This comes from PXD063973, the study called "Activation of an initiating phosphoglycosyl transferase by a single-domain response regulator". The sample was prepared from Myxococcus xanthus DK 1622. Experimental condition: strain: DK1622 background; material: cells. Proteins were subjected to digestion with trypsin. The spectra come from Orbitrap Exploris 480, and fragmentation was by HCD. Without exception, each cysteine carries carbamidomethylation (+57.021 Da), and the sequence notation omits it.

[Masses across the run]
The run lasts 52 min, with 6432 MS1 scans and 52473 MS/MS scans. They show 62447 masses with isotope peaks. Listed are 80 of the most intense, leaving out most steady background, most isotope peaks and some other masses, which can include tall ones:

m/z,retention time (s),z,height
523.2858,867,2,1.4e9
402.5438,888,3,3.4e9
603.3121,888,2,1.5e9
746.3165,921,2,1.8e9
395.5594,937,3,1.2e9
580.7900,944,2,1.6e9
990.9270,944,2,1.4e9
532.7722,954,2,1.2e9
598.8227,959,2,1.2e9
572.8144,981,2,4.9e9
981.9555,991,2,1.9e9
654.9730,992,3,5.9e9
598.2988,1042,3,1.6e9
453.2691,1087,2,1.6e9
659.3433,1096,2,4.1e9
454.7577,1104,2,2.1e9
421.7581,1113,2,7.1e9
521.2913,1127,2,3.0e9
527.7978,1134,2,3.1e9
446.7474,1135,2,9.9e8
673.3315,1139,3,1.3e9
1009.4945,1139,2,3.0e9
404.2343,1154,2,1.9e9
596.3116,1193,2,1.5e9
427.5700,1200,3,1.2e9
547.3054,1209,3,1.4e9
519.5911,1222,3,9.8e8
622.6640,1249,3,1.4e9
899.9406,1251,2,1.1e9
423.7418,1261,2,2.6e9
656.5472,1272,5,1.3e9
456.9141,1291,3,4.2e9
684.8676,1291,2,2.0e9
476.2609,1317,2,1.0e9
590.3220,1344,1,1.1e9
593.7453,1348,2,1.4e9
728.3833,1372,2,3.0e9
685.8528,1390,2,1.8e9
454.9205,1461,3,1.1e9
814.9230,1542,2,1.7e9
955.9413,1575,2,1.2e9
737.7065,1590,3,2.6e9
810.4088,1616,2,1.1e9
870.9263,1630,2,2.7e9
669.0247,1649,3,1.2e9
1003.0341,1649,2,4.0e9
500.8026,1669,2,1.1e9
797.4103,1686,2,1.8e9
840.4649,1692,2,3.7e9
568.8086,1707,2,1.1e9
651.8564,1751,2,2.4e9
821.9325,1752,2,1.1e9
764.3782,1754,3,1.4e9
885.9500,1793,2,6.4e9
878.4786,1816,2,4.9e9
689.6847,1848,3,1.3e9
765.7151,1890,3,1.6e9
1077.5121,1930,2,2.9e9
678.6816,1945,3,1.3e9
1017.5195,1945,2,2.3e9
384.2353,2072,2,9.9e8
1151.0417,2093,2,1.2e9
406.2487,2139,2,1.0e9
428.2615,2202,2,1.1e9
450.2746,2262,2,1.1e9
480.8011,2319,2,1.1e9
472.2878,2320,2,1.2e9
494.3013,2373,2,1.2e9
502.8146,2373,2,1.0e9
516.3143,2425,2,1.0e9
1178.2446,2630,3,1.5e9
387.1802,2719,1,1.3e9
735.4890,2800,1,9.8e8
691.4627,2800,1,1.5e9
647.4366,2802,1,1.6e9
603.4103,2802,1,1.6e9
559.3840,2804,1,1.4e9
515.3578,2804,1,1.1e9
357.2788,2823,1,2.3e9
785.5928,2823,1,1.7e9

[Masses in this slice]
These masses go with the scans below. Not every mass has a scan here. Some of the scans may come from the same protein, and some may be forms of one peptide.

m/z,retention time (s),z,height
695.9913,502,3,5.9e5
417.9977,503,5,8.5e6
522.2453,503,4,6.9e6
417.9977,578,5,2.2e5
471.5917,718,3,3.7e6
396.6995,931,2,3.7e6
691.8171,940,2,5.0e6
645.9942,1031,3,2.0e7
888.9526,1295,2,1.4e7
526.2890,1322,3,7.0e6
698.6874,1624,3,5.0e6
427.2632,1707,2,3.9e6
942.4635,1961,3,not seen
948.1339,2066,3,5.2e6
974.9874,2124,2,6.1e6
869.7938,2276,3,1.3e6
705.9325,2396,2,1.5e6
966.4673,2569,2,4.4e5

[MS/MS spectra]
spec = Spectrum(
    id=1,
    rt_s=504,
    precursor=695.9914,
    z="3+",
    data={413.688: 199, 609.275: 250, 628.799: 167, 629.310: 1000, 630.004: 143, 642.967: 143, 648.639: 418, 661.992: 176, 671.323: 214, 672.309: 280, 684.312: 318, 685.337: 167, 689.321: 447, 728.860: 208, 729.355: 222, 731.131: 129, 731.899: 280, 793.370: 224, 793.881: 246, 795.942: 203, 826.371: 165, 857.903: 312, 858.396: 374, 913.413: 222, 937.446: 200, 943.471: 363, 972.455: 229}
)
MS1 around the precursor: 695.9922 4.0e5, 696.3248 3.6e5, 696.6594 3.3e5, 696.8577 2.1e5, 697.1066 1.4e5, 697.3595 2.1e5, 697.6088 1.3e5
Likeliest peptide: AATQEELSHGHVHGPGGHAHG [strong]
Protein: Peptidyl-prolyl cis-trans isomerase (slyD, Q1D9P9)
Peaks accounted for:
689.321 y_8
648.639 y_19^3+
857.903 y_17^2+
672.309 y_14^2+
972.455 y_19^2+
793.370 y_16^2+
913.413 y_18-NH3^2+
729.355 y_15^2+ isotope
728.860 y_15^2+
937.446 b_19^2+
413.688 y_9^2+
628.799 y_13^2+
826.371 y_9

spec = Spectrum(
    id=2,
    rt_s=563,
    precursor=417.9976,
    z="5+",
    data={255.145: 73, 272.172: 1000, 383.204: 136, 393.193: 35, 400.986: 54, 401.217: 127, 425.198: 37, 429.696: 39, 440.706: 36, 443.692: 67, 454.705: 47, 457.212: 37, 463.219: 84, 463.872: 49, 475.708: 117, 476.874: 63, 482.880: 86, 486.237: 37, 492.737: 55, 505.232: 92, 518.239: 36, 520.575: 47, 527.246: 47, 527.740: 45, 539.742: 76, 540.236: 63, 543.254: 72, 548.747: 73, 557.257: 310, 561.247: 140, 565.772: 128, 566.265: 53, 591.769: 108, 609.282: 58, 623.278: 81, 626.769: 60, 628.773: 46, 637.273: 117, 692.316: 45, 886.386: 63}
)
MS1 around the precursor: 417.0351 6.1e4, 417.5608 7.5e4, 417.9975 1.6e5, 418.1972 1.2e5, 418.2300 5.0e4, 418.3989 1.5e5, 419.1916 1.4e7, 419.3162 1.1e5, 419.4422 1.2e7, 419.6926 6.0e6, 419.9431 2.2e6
Likeliest peptide: AATQEELSHGHVHGPGGHAHG [weak]
Protein: Peptidyl-prolyl cis-trans isomerase (slyD, Q1D9P9), if the peptide is right
Peaks accounted for:
475.708 b_9-NH3^2+
463.219 y_10^2+
486.237 y_15^3+

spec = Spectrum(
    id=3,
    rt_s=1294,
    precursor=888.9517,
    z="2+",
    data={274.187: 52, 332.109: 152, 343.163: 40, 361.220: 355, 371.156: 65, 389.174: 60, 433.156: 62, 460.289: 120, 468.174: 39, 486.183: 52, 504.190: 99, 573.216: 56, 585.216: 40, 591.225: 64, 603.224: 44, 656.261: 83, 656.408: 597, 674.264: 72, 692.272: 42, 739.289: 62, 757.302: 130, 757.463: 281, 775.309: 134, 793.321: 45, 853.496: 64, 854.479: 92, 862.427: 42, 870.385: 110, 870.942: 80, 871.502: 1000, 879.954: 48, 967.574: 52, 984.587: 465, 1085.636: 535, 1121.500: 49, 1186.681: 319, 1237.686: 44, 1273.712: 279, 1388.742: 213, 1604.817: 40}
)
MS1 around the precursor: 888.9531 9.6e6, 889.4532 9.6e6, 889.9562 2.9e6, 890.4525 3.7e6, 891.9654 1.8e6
Likeliest peptide: ATSEDSTTINTPVVSVR [very strong]
Protein: Lipoprotein (MXAN_4425, Q1D427)
Peaks accounted for:
871.502 y_8
656.408 y_6
1085.636 y_10
984.587 y_9
361.220 y_3
1186.681 y_11
757.463 y_7
1273.712 y_12
1388.742 y_13
332.109 int(SED)
775.309 b_8-H2O
460.289 y_4
504.190 b_5
854.479 y_8-NH3
674.264 b_7-H2O
371.156 b_4-H2O
591.225 b_6
853.496 y_8-H2O
433.156 int(TSED)
573.216 b_6-H2O
274.187 y_2
486.183 b_5-H2O
1121.500 b_11
879.954 precursor-H2O^2+
793.321 b_8
692.272 b_7
1604.817 y_15

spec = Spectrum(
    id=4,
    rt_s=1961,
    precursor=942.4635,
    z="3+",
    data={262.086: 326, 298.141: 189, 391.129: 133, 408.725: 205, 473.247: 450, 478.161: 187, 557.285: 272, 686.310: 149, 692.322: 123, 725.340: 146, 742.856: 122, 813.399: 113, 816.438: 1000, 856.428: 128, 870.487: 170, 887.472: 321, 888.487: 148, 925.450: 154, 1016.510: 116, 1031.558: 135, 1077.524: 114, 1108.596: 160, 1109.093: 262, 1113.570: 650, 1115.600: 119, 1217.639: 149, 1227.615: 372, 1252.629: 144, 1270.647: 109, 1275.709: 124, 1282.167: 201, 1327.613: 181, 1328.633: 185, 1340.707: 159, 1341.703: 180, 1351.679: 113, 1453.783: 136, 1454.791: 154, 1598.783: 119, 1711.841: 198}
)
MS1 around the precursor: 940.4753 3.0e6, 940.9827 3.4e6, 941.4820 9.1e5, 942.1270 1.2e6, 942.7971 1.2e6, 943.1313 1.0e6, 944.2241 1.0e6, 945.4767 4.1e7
Likeliest peptide: TCESMGVQEVHIIINPEAPFVPNSR with an M+1 precursor [very strong]
Protein: tRNA (Guanosine-2'-O-)-methyltransferase (MXAN_1472, Q1DC94)
Peaks accounted for:
816.438 y_7
1113.570 y_10
473.247 y_4
1227.615 y_11
262.086 b_2
887.472 y_8
557.285 y_10^2+
1109.093 y_20^2+ isotope
408.725 y_7^2+
1282.167 y_23^2+
1711.841 b_15
298.141 int(PEA)
478.161 b_4
1341.703 y_12 isotope
1108.596 y_20^2+
1340.707 y_12
1454.791 y_13 isotope
686.310 b_12^2+
1217.639 y_22^2+
1453.783 y_13
391.129 b_3
742.856 b_13^2+
1016.510 y_9

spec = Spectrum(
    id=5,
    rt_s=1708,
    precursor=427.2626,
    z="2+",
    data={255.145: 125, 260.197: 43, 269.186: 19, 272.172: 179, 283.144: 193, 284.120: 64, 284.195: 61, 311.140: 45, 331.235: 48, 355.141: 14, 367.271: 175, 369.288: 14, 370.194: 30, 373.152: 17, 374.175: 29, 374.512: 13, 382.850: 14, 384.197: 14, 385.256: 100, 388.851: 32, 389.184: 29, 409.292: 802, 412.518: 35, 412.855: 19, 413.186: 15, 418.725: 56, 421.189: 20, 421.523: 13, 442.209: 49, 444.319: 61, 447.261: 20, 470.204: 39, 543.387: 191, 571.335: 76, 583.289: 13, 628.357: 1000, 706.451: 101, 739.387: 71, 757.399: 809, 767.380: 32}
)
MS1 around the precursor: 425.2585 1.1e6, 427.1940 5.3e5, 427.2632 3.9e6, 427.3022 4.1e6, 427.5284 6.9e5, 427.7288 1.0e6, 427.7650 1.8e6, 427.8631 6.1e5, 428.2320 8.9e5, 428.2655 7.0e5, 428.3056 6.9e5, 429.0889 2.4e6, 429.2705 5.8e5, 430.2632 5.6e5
Likeliest peptide: FYVLAIK [strong]
Protein: tRNA (Guanosine-2'-O-)-methyltransferase (MXAN_1472, Q1DC94)
Peaks accounted for:
283.144 a_2
543.387 y_5
706.451 y_6
444.319 y_4
331.235 y_3
311.140 b_2
260.197 y_2

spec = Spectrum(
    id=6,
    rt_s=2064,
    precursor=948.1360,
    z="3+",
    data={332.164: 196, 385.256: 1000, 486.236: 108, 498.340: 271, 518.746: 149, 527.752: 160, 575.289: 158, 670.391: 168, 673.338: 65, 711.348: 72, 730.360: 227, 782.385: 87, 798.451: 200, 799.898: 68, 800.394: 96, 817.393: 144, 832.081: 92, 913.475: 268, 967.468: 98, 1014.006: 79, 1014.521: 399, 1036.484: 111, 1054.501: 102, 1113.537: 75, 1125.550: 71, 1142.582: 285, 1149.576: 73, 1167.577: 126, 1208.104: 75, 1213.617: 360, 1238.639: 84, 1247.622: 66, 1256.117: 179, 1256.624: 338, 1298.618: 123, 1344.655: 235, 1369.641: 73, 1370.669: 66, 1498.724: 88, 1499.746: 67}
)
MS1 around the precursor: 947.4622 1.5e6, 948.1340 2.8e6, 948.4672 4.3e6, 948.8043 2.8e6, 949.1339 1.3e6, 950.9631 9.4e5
Likeliest peptide: SMLPPGFSPQAGQSLMAQTDQGDIPLR [very strong]
Protein: Peptidyl-prolyl cis-trans isomerase (slyD, Q1D9P9)
Peaks accounted for:
385.256 y_3
1014.521 y_9
1213.617 y_11
1256.624 y_24^2+ isotope
1142.582 y_10
498.340 y_4
913.475 y_8
1344.655 y_12
730.360 b_7
798.451 y_7
332.164 b_3
1256.117 y_24^2+
670.391 y_6
817.393 b_8
1298.618 b_13
486.236 int(PPGFS)
1498.724 b_15
1113.537 b_11
1125.550 y_10-NH3

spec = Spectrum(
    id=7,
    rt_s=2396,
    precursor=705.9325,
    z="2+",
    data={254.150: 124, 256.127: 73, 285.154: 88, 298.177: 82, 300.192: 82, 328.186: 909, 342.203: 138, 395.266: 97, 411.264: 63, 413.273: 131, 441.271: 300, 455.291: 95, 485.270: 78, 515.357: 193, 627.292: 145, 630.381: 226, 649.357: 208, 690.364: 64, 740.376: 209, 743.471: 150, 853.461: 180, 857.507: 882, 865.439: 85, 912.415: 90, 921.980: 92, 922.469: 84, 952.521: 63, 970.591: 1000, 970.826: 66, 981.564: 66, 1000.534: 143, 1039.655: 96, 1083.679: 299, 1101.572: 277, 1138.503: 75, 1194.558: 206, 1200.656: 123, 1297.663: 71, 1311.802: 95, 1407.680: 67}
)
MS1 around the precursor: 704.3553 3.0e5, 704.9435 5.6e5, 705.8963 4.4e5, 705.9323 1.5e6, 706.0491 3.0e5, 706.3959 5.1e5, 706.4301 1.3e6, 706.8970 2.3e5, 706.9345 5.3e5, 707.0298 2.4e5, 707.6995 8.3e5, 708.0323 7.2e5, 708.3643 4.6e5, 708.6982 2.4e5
Likeliest peptide: VDLLINLDGLVVK [very strong]
Protein: Uncharacterized protein (MXAN_0159, Q1DFY1)
Peaks accounted for:
970.591 y_9
328.186 b_3
857.507 y_8
441.271 b_4
1083.679 y_10
630.381 y_6
515.357 y_5
743.471 y_7
342.203 int(DLL)
413.273 a_4
1311.802 y_12
300.192 a_3

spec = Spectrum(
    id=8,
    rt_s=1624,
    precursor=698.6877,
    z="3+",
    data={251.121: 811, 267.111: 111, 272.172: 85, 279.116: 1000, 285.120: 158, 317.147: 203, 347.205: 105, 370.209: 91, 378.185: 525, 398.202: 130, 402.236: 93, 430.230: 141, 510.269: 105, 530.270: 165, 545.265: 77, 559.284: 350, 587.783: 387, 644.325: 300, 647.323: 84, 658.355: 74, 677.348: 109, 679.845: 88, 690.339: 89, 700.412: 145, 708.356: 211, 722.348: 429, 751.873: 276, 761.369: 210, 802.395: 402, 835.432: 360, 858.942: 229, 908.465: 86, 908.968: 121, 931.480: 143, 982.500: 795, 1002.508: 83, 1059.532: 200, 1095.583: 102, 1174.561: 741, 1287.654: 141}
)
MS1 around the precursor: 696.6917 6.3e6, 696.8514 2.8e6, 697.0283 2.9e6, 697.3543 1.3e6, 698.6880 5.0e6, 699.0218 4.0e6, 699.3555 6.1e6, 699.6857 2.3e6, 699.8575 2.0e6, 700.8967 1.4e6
Likeliest peptide: MFVLTSGAIN(+0.98)GAAVNHYATR [very strong]
Protein: Uncharacterized protein (MXAN_0159, Q1DFY1)
Peaks accounted for:
279.116 b_2
251.121 a_2
1174.561 y_11
378.185 b_3
802.395 y_16^2+
587.783 y_11^2+
644.325 y_12^2+
751.873 y_15^2+
858.942 y_17^2+
708.356 y_14^2+
761.369 y_6
317.147 int(TSGA)
1059.532 y_10
530.270 y_10^2+
931.480 y_8
1287.654 y_12
908.968 y_18^2+ isotope
347.205 y_3
510.269 y_4
679.845 y_13^2+
908.465 y_18^2+
647.323 y_5
1002.508 y_9

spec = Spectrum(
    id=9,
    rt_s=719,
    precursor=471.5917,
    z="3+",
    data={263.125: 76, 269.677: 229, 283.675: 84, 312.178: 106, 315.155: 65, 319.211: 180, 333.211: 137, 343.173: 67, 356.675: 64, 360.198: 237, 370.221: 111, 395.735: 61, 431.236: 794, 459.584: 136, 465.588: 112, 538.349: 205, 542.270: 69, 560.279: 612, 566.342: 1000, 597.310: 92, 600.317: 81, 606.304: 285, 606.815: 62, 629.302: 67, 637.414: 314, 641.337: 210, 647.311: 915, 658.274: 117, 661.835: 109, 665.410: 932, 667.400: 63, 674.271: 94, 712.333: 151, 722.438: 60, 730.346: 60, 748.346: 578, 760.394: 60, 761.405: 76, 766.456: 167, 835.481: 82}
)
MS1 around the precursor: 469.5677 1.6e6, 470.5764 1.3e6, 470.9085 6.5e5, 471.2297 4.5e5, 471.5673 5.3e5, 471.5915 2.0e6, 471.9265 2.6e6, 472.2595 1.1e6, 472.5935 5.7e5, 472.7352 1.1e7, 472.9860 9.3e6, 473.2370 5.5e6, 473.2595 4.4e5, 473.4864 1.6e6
Likeliest peptide: GGVRPVVTSEANAR [very strong]
Protein: Sigma-54 dependent DNA-binding reponse regulator Nla28 (nla28, Q1DD46)
Peaks accounted for:
566.342 b_6
665.410 b_7
647.311 y_6
431.236 y_4
560.279 y_5
637.414 a_7
360.198 y_3
538.349 a_6
766.456 b_8
333.211 b_7^2+
465.588 precursor-H2O^3+
370.221 b_4
283.675 b_6^2+
835.481 b_9-H2O
542.270 y_5-H2O
343.173 y_3-NH3
629.302 y_6-H2O
315.155 y_6-H2O^2+
730.346 y_7-H2O

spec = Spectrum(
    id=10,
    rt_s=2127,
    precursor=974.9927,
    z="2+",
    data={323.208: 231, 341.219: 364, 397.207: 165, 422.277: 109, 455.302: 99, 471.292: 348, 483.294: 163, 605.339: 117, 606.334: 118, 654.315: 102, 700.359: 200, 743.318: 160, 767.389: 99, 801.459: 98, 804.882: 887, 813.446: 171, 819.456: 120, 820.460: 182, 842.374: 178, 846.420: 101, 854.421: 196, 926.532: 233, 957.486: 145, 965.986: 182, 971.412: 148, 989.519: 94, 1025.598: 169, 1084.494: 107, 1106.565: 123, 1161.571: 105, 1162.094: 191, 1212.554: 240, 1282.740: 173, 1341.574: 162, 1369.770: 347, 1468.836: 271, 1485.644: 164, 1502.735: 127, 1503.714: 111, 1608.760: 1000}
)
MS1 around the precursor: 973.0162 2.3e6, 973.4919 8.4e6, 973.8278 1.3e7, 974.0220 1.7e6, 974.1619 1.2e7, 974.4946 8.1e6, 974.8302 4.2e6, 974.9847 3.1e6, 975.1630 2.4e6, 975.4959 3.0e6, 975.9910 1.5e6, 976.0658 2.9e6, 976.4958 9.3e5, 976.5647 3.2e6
Likeliest peptide: QIVPGLEGALEGMSFGESK [strong]
Protein: Peptidyl-prolyl cis-trans isomerase (slyD, Q1D9P9)
Peaks accounted for:
1608.760 y_16
804.882 y_16^2+
341.219 b_3
1212.554 y_12
323.208 b_3-H2O
854.421 y_17^2+
965.986 precursor-H2O^2+
842.374 y_8
397.207 int(PGLE)
971.412 y_9
1084.494 y_10
654.315 y_6

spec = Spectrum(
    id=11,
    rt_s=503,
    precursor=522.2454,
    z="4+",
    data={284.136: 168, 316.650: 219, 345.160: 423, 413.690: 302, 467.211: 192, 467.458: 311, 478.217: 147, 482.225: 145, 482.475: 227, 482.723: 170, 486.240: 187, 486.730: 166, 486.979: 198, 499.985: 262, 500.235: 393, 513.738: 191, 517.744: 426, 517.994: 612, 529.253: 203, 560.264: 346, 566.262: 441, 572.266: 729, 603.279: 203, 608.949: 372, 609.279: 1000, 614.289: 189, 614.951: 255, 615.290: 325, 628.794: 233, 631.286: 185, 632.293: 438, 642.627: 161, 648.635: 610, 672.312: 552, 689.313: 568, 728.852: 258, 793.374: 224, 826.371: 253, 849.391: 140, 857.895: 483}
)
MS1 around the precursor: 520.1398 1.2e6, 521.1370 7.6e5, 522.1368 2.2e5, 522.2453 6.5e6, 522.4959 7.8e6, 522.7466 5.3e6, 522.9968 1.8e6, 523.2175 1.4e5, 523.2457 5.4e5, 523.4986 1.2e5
Same neutral mass as scan 1, in a different charge state and at about the same time. The peaks in common include scan 1's y_9, y_9^2+, y_13^2+, y_14^2+, y_15^2+, y_16^2+, y_17^2+ and y_19^3+.
Likeliest peptide: AATQEELSHGHVHGPGGHAHG [very strong]
Protein: Peptidyl-prolyl cis-trans isomerase (slyD, Q1D9P9)
Peaks accounted for:
572.266 y_17^3+
517.994 precursor-NH3^4+
648.635 y_19^3+
689.313 y_8
672.312 y_14^2+
857.895 y_17^2+
632.293 y_7
517.744 precursor-H2O^4+
345.160 y_8^2+
500.235 int(QEEL)
560.264 y_12^2+
615.290 y_18^3+ isotope
413.690 y_9^2+
728.852 y_15^2+
614.951 y_18^3+
826.371 y_9
628.794 y_13^2+
793.374 y_16^2+
316.650 y_7^2+
529.253 y_16^3+
486.979 y_19^4+ isotope
486.240 y_15^3+
284.136 y_3
486.730 y_19^4+
478.217 y_5

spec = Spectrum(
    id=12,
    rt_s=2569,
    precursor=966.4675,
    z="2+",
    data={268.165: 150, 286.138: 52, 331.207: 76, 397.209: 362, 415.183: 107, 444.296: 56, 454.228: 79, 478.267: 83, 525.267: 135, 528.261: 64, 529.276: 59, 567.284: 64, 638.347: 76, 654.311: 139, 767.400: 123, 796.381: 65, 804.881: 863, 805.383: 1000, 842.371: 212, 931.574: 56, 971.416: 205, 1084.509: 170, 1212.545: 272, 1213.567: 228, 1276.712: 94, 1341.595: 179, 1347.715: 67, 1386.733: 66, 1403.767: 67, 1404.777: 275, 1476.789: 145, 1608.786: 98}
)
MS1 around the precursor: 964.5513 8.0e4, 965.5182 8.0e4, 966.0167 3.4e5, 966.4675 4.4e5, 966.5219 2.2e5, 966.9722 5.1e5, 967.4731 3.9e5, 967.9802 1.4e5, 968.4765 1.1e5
Relative to scan 10, this peptide measures about 17.05 Da lighter. Shared peaks include scan 10's y_6, y_8, y_9, y_10, y_12, y_16 and y_16^2+.
Likeliest peptide: (-17.03)-QIVPGLEGALEGMSFGESK [strong]
Protein: Peptidyl-prolyl cis-trans isomerase (slyD, Q1D9P9)
Peaks accounted for:
805.383 y_16^2+ isotope
804.881 y_16^2+
397.209 int(PGLE)
1212.545 y_12
842.371 y_8
971.416 y_9
1341.595 y_13
1084.509 y_10
268.165 int(PGL)
654.311 y_6
525.267 int(PGLEGA)
1608.786 y_16
478.267 b_5
454.228 int(PGLEG)
796.381 y_16-NH3^2+
567.284 y_5

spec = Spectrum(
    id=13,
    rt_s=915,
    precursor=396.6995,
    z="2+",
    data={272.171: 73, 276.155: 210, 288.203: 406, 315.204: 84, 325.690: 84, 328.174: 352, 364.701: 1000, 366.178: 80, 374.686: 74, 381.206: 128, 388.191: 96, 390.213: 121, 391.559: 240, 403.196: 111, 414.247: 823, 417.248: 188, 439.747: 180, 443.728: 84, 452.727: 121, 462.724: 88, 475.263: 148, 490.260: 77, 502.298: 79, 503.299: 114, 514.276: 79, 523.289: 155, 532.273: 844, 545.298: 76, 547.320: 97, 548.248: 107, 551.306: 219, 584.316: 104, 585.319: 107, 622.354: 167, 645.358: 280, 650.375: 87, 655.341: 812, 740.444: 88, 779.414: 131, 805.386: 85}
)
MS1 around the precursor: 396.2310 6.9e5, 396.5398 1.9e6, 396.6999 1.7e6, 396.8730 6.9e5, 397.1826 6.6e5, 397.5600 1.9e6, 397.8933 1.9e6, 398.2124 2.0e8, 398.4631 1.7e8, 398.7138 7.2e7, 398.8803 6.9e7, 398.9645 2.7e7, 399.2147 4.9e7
Likeliest peptide: M(+15.99)LPSNSK [weak]
Protein: tRNA pseudouridine synthase A (truA, Q1D538), if the peptide is right
Peaks accounted for:
364.701 precursor-CH4SO^2+
532.273 y_5
645.358 y_6
388.191 precursor-NH3^2+

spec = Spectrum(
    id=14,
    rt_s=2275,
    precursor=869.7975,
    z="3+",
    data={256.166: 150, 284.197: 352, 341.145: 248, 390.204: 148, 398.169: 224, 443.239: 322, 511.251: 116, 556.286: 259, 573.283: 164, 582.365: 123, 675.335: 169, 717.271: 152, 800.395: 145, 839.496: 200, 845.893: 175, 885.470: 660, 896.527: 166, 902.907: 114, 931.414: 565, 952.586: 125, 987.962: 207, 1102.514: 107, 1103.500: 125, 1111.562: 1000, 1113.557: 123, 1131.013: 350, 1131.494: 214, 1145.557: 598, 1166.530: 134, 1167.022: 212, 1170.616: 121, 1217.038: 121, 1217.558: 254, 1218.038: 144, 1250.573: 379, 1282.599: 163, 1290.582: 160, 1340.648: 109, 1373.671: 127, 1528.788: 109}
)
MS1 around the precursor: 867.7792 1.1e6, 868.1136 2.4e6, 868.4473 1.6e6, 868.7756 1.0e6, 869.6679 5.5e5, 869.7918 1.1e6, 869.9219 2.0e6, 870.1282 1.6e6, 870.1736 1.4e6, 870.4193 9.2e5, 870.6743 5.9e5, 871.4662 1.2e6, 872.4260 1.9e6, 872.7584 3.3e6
Likeliest peptide: ALALNVTGVLGPQDFPEPIGDASTPK [strong]
Protein: Sigma-54 dependent DNA-binding reponse regulator Nla28 (nla28, Q1DD46)
Peaks accounted for:
1111.562 y_11
885.470 y_9
443.239 y_9^2+
556.286 y_11^2+
341.145 int(PQD)
398.169 int(GPQD)
839.496 b_9
675.335 y_7
256.166 b_3
1373.671 y_13
952.586 b_10
582.365 b_6

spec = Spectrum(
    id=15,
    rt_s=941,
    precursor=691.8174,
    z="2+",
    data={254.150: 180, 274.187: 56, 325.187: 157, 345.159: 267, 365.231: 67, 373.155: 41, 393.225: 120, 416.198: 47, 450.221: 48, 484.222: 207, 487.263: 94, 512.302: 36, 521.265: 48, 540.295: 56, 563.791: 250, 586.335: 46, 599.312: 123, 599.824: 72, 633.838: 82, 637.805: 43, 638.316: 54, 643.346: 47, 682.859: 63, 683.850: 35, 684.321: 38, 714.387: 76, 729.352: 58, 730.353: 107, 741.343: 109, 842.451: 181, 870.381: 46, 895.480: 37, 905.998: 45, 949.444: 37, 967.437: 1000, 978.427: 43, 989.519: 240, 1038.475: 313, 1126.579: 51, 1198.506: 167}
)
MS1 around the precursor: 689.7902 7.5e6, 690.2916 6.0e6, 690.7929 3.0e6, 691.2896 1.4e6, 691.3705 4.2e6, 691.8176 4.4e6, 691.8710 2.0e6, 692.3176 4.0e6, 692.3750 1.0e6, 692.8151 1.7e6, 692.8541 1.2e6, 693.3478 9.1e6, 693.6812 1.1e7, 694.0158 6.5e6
Likeliest peptide: ALCAPEGYASSEK [very strong]
Protein: Lipoprotein (MXAN_4425, Q1D427)
Peaks accounted for:
967.437 y_9
1038.475 y_10
345.159 b_3
484.222 y_9^2+
1198.506 y_11
741.343 y_7
450.221 y_4
416.198 b_4
870.381 y_8
684.321 y_6

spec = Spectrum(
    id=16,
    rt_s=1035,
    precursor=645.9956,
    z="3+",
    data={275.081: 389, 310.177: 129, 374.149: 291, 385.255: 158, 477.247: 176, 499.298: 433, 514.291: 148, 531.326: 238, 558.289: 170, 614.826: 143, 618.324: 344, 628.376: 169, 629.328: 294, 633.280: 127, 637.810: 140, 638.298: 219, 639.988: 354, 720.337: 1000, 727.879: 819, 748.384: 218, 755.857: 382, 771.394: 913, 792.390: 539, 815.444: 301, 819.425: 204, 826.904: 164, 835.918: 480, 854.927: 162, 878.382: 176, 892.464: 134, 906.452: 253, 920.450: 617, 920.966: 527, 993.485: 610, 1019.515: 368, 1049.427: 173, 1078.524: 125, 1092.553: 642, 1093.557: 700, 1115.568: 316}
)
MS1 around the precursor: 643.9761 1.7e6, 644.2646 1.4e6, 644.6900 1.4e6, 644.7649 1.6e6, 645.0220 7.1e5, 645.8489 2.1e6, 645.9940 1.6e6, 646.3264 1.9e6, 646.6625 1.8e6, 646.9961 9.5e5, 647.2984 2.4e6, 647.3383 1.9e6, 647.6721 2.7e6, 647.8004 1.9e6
Likeliest peptide: QVVVAPGQGYGEHDPAGVR [weak]
Protein: Peptidyl-prolyl cis-trans isomerase (slyD, Q1D9P9), if the peptide is right
Peaks accounted for:
720.337 y_14^2+
499.298 y_5
755.857 y_15^2+
639.988 precursor-H2O^3+
819.425 b_9-NH3
854.927 y_17^2+
310.177 b_3-NH3

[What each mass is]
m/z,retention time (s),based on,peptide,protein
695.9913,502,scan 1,AATQEELSHGHVHGPGGHAHG,slyD
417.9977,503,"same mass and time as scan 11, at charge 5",AATQEELSHGHVHGPGGHAHG,slyD
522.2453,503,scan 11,AATQEELSHGHVHGPGGHAHG,slyD
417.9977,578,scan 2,AATQEELSHGHVHGPGGHAHG (uncertain),"slyD, if the peptide is right"
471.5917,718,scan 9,GGVRPVVTSEANAR,nla28
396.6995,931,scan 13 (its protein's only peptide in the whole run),M(+15.99)LPSNSK (uncertain),"truA, if the peptide is right (rests on one peptide)"
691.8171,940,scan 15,ALCAPEGYASSEK,Lipoprotein (Q1D427)
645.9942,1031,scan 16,QVVVAPGQGYGEHDPAGVR (uncertain),"slyD, if the peptide is right"
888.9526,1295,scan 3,ATSEDSTTINTPVVSVR,Lipoprotein (Q1D427)
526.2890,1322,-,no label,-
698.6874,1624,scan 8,MFVLTSGAIN(+0.98)GAAVNHYATR,Uncharacterized protein (Q1DFY1)
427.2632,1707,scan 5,FYVLAIK,tRNA (Guanosine-2'-O-)-methyltransferase (Q1DC94)
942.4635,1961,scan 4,TCESMGVQEVHIIINPEAPFVPNSR with an M+1 precursor,tRNA (Guanosine-2'-O-)-methyltransferase (Q1DC94)
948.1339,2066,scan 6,SMLPPGFSPQAGQSLMAQTDQGDIPLR,slyD
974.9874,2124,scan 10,QIVPGLEGALEGMSFGESK,slyD
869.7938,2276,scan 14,ALALNVTGVLGPQDFPEPIGDASTPK,nla28
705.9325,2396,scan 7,VDLLINLDGLVVK,Uncharacterized protein (Q1DFY1)
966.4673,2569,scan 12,(-17.03)-QIVPGLEGALEGMSFGESK,slyD

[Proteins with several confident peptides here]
- Scans 1, 6, 10, 11 and 12: 3 peptides of Peptidyl-prolyl cis-trans isomerase (slyD, Q1D9P9). These scans cover residues 40-58, 82-108 and 141-161 of its 161 residues. Scans 2 and 16 may belong here too.
- Scans 3 and 15: 2 peptides of Lipoprotein (MXAN_4425, Q1D427). These scans cover residues 74-90 and 95-107 of its 163 residues.
- Scans 4 and 5: 2 peptides of tRNA (Guanosine-2'-O-)-methyltransferase (MXAN_1472, Q1DC94). These scans cover residues 60-84 and 209-215 of its 225 residues.
- Scans 7 and 8: 2 peptides of Uncharacterized protein (MXAN_0159, Q1DFY1). These scans cover residues 49-61 and 94-113 of its 144 residues.
- Scans 9 and 14: 2 peptides of Sigma-54 dependent DNA-binding reponse regulator Nla28 (nla28, Q1DD46). These scans cover residues 334-347 and 367-392 of its 447 residues.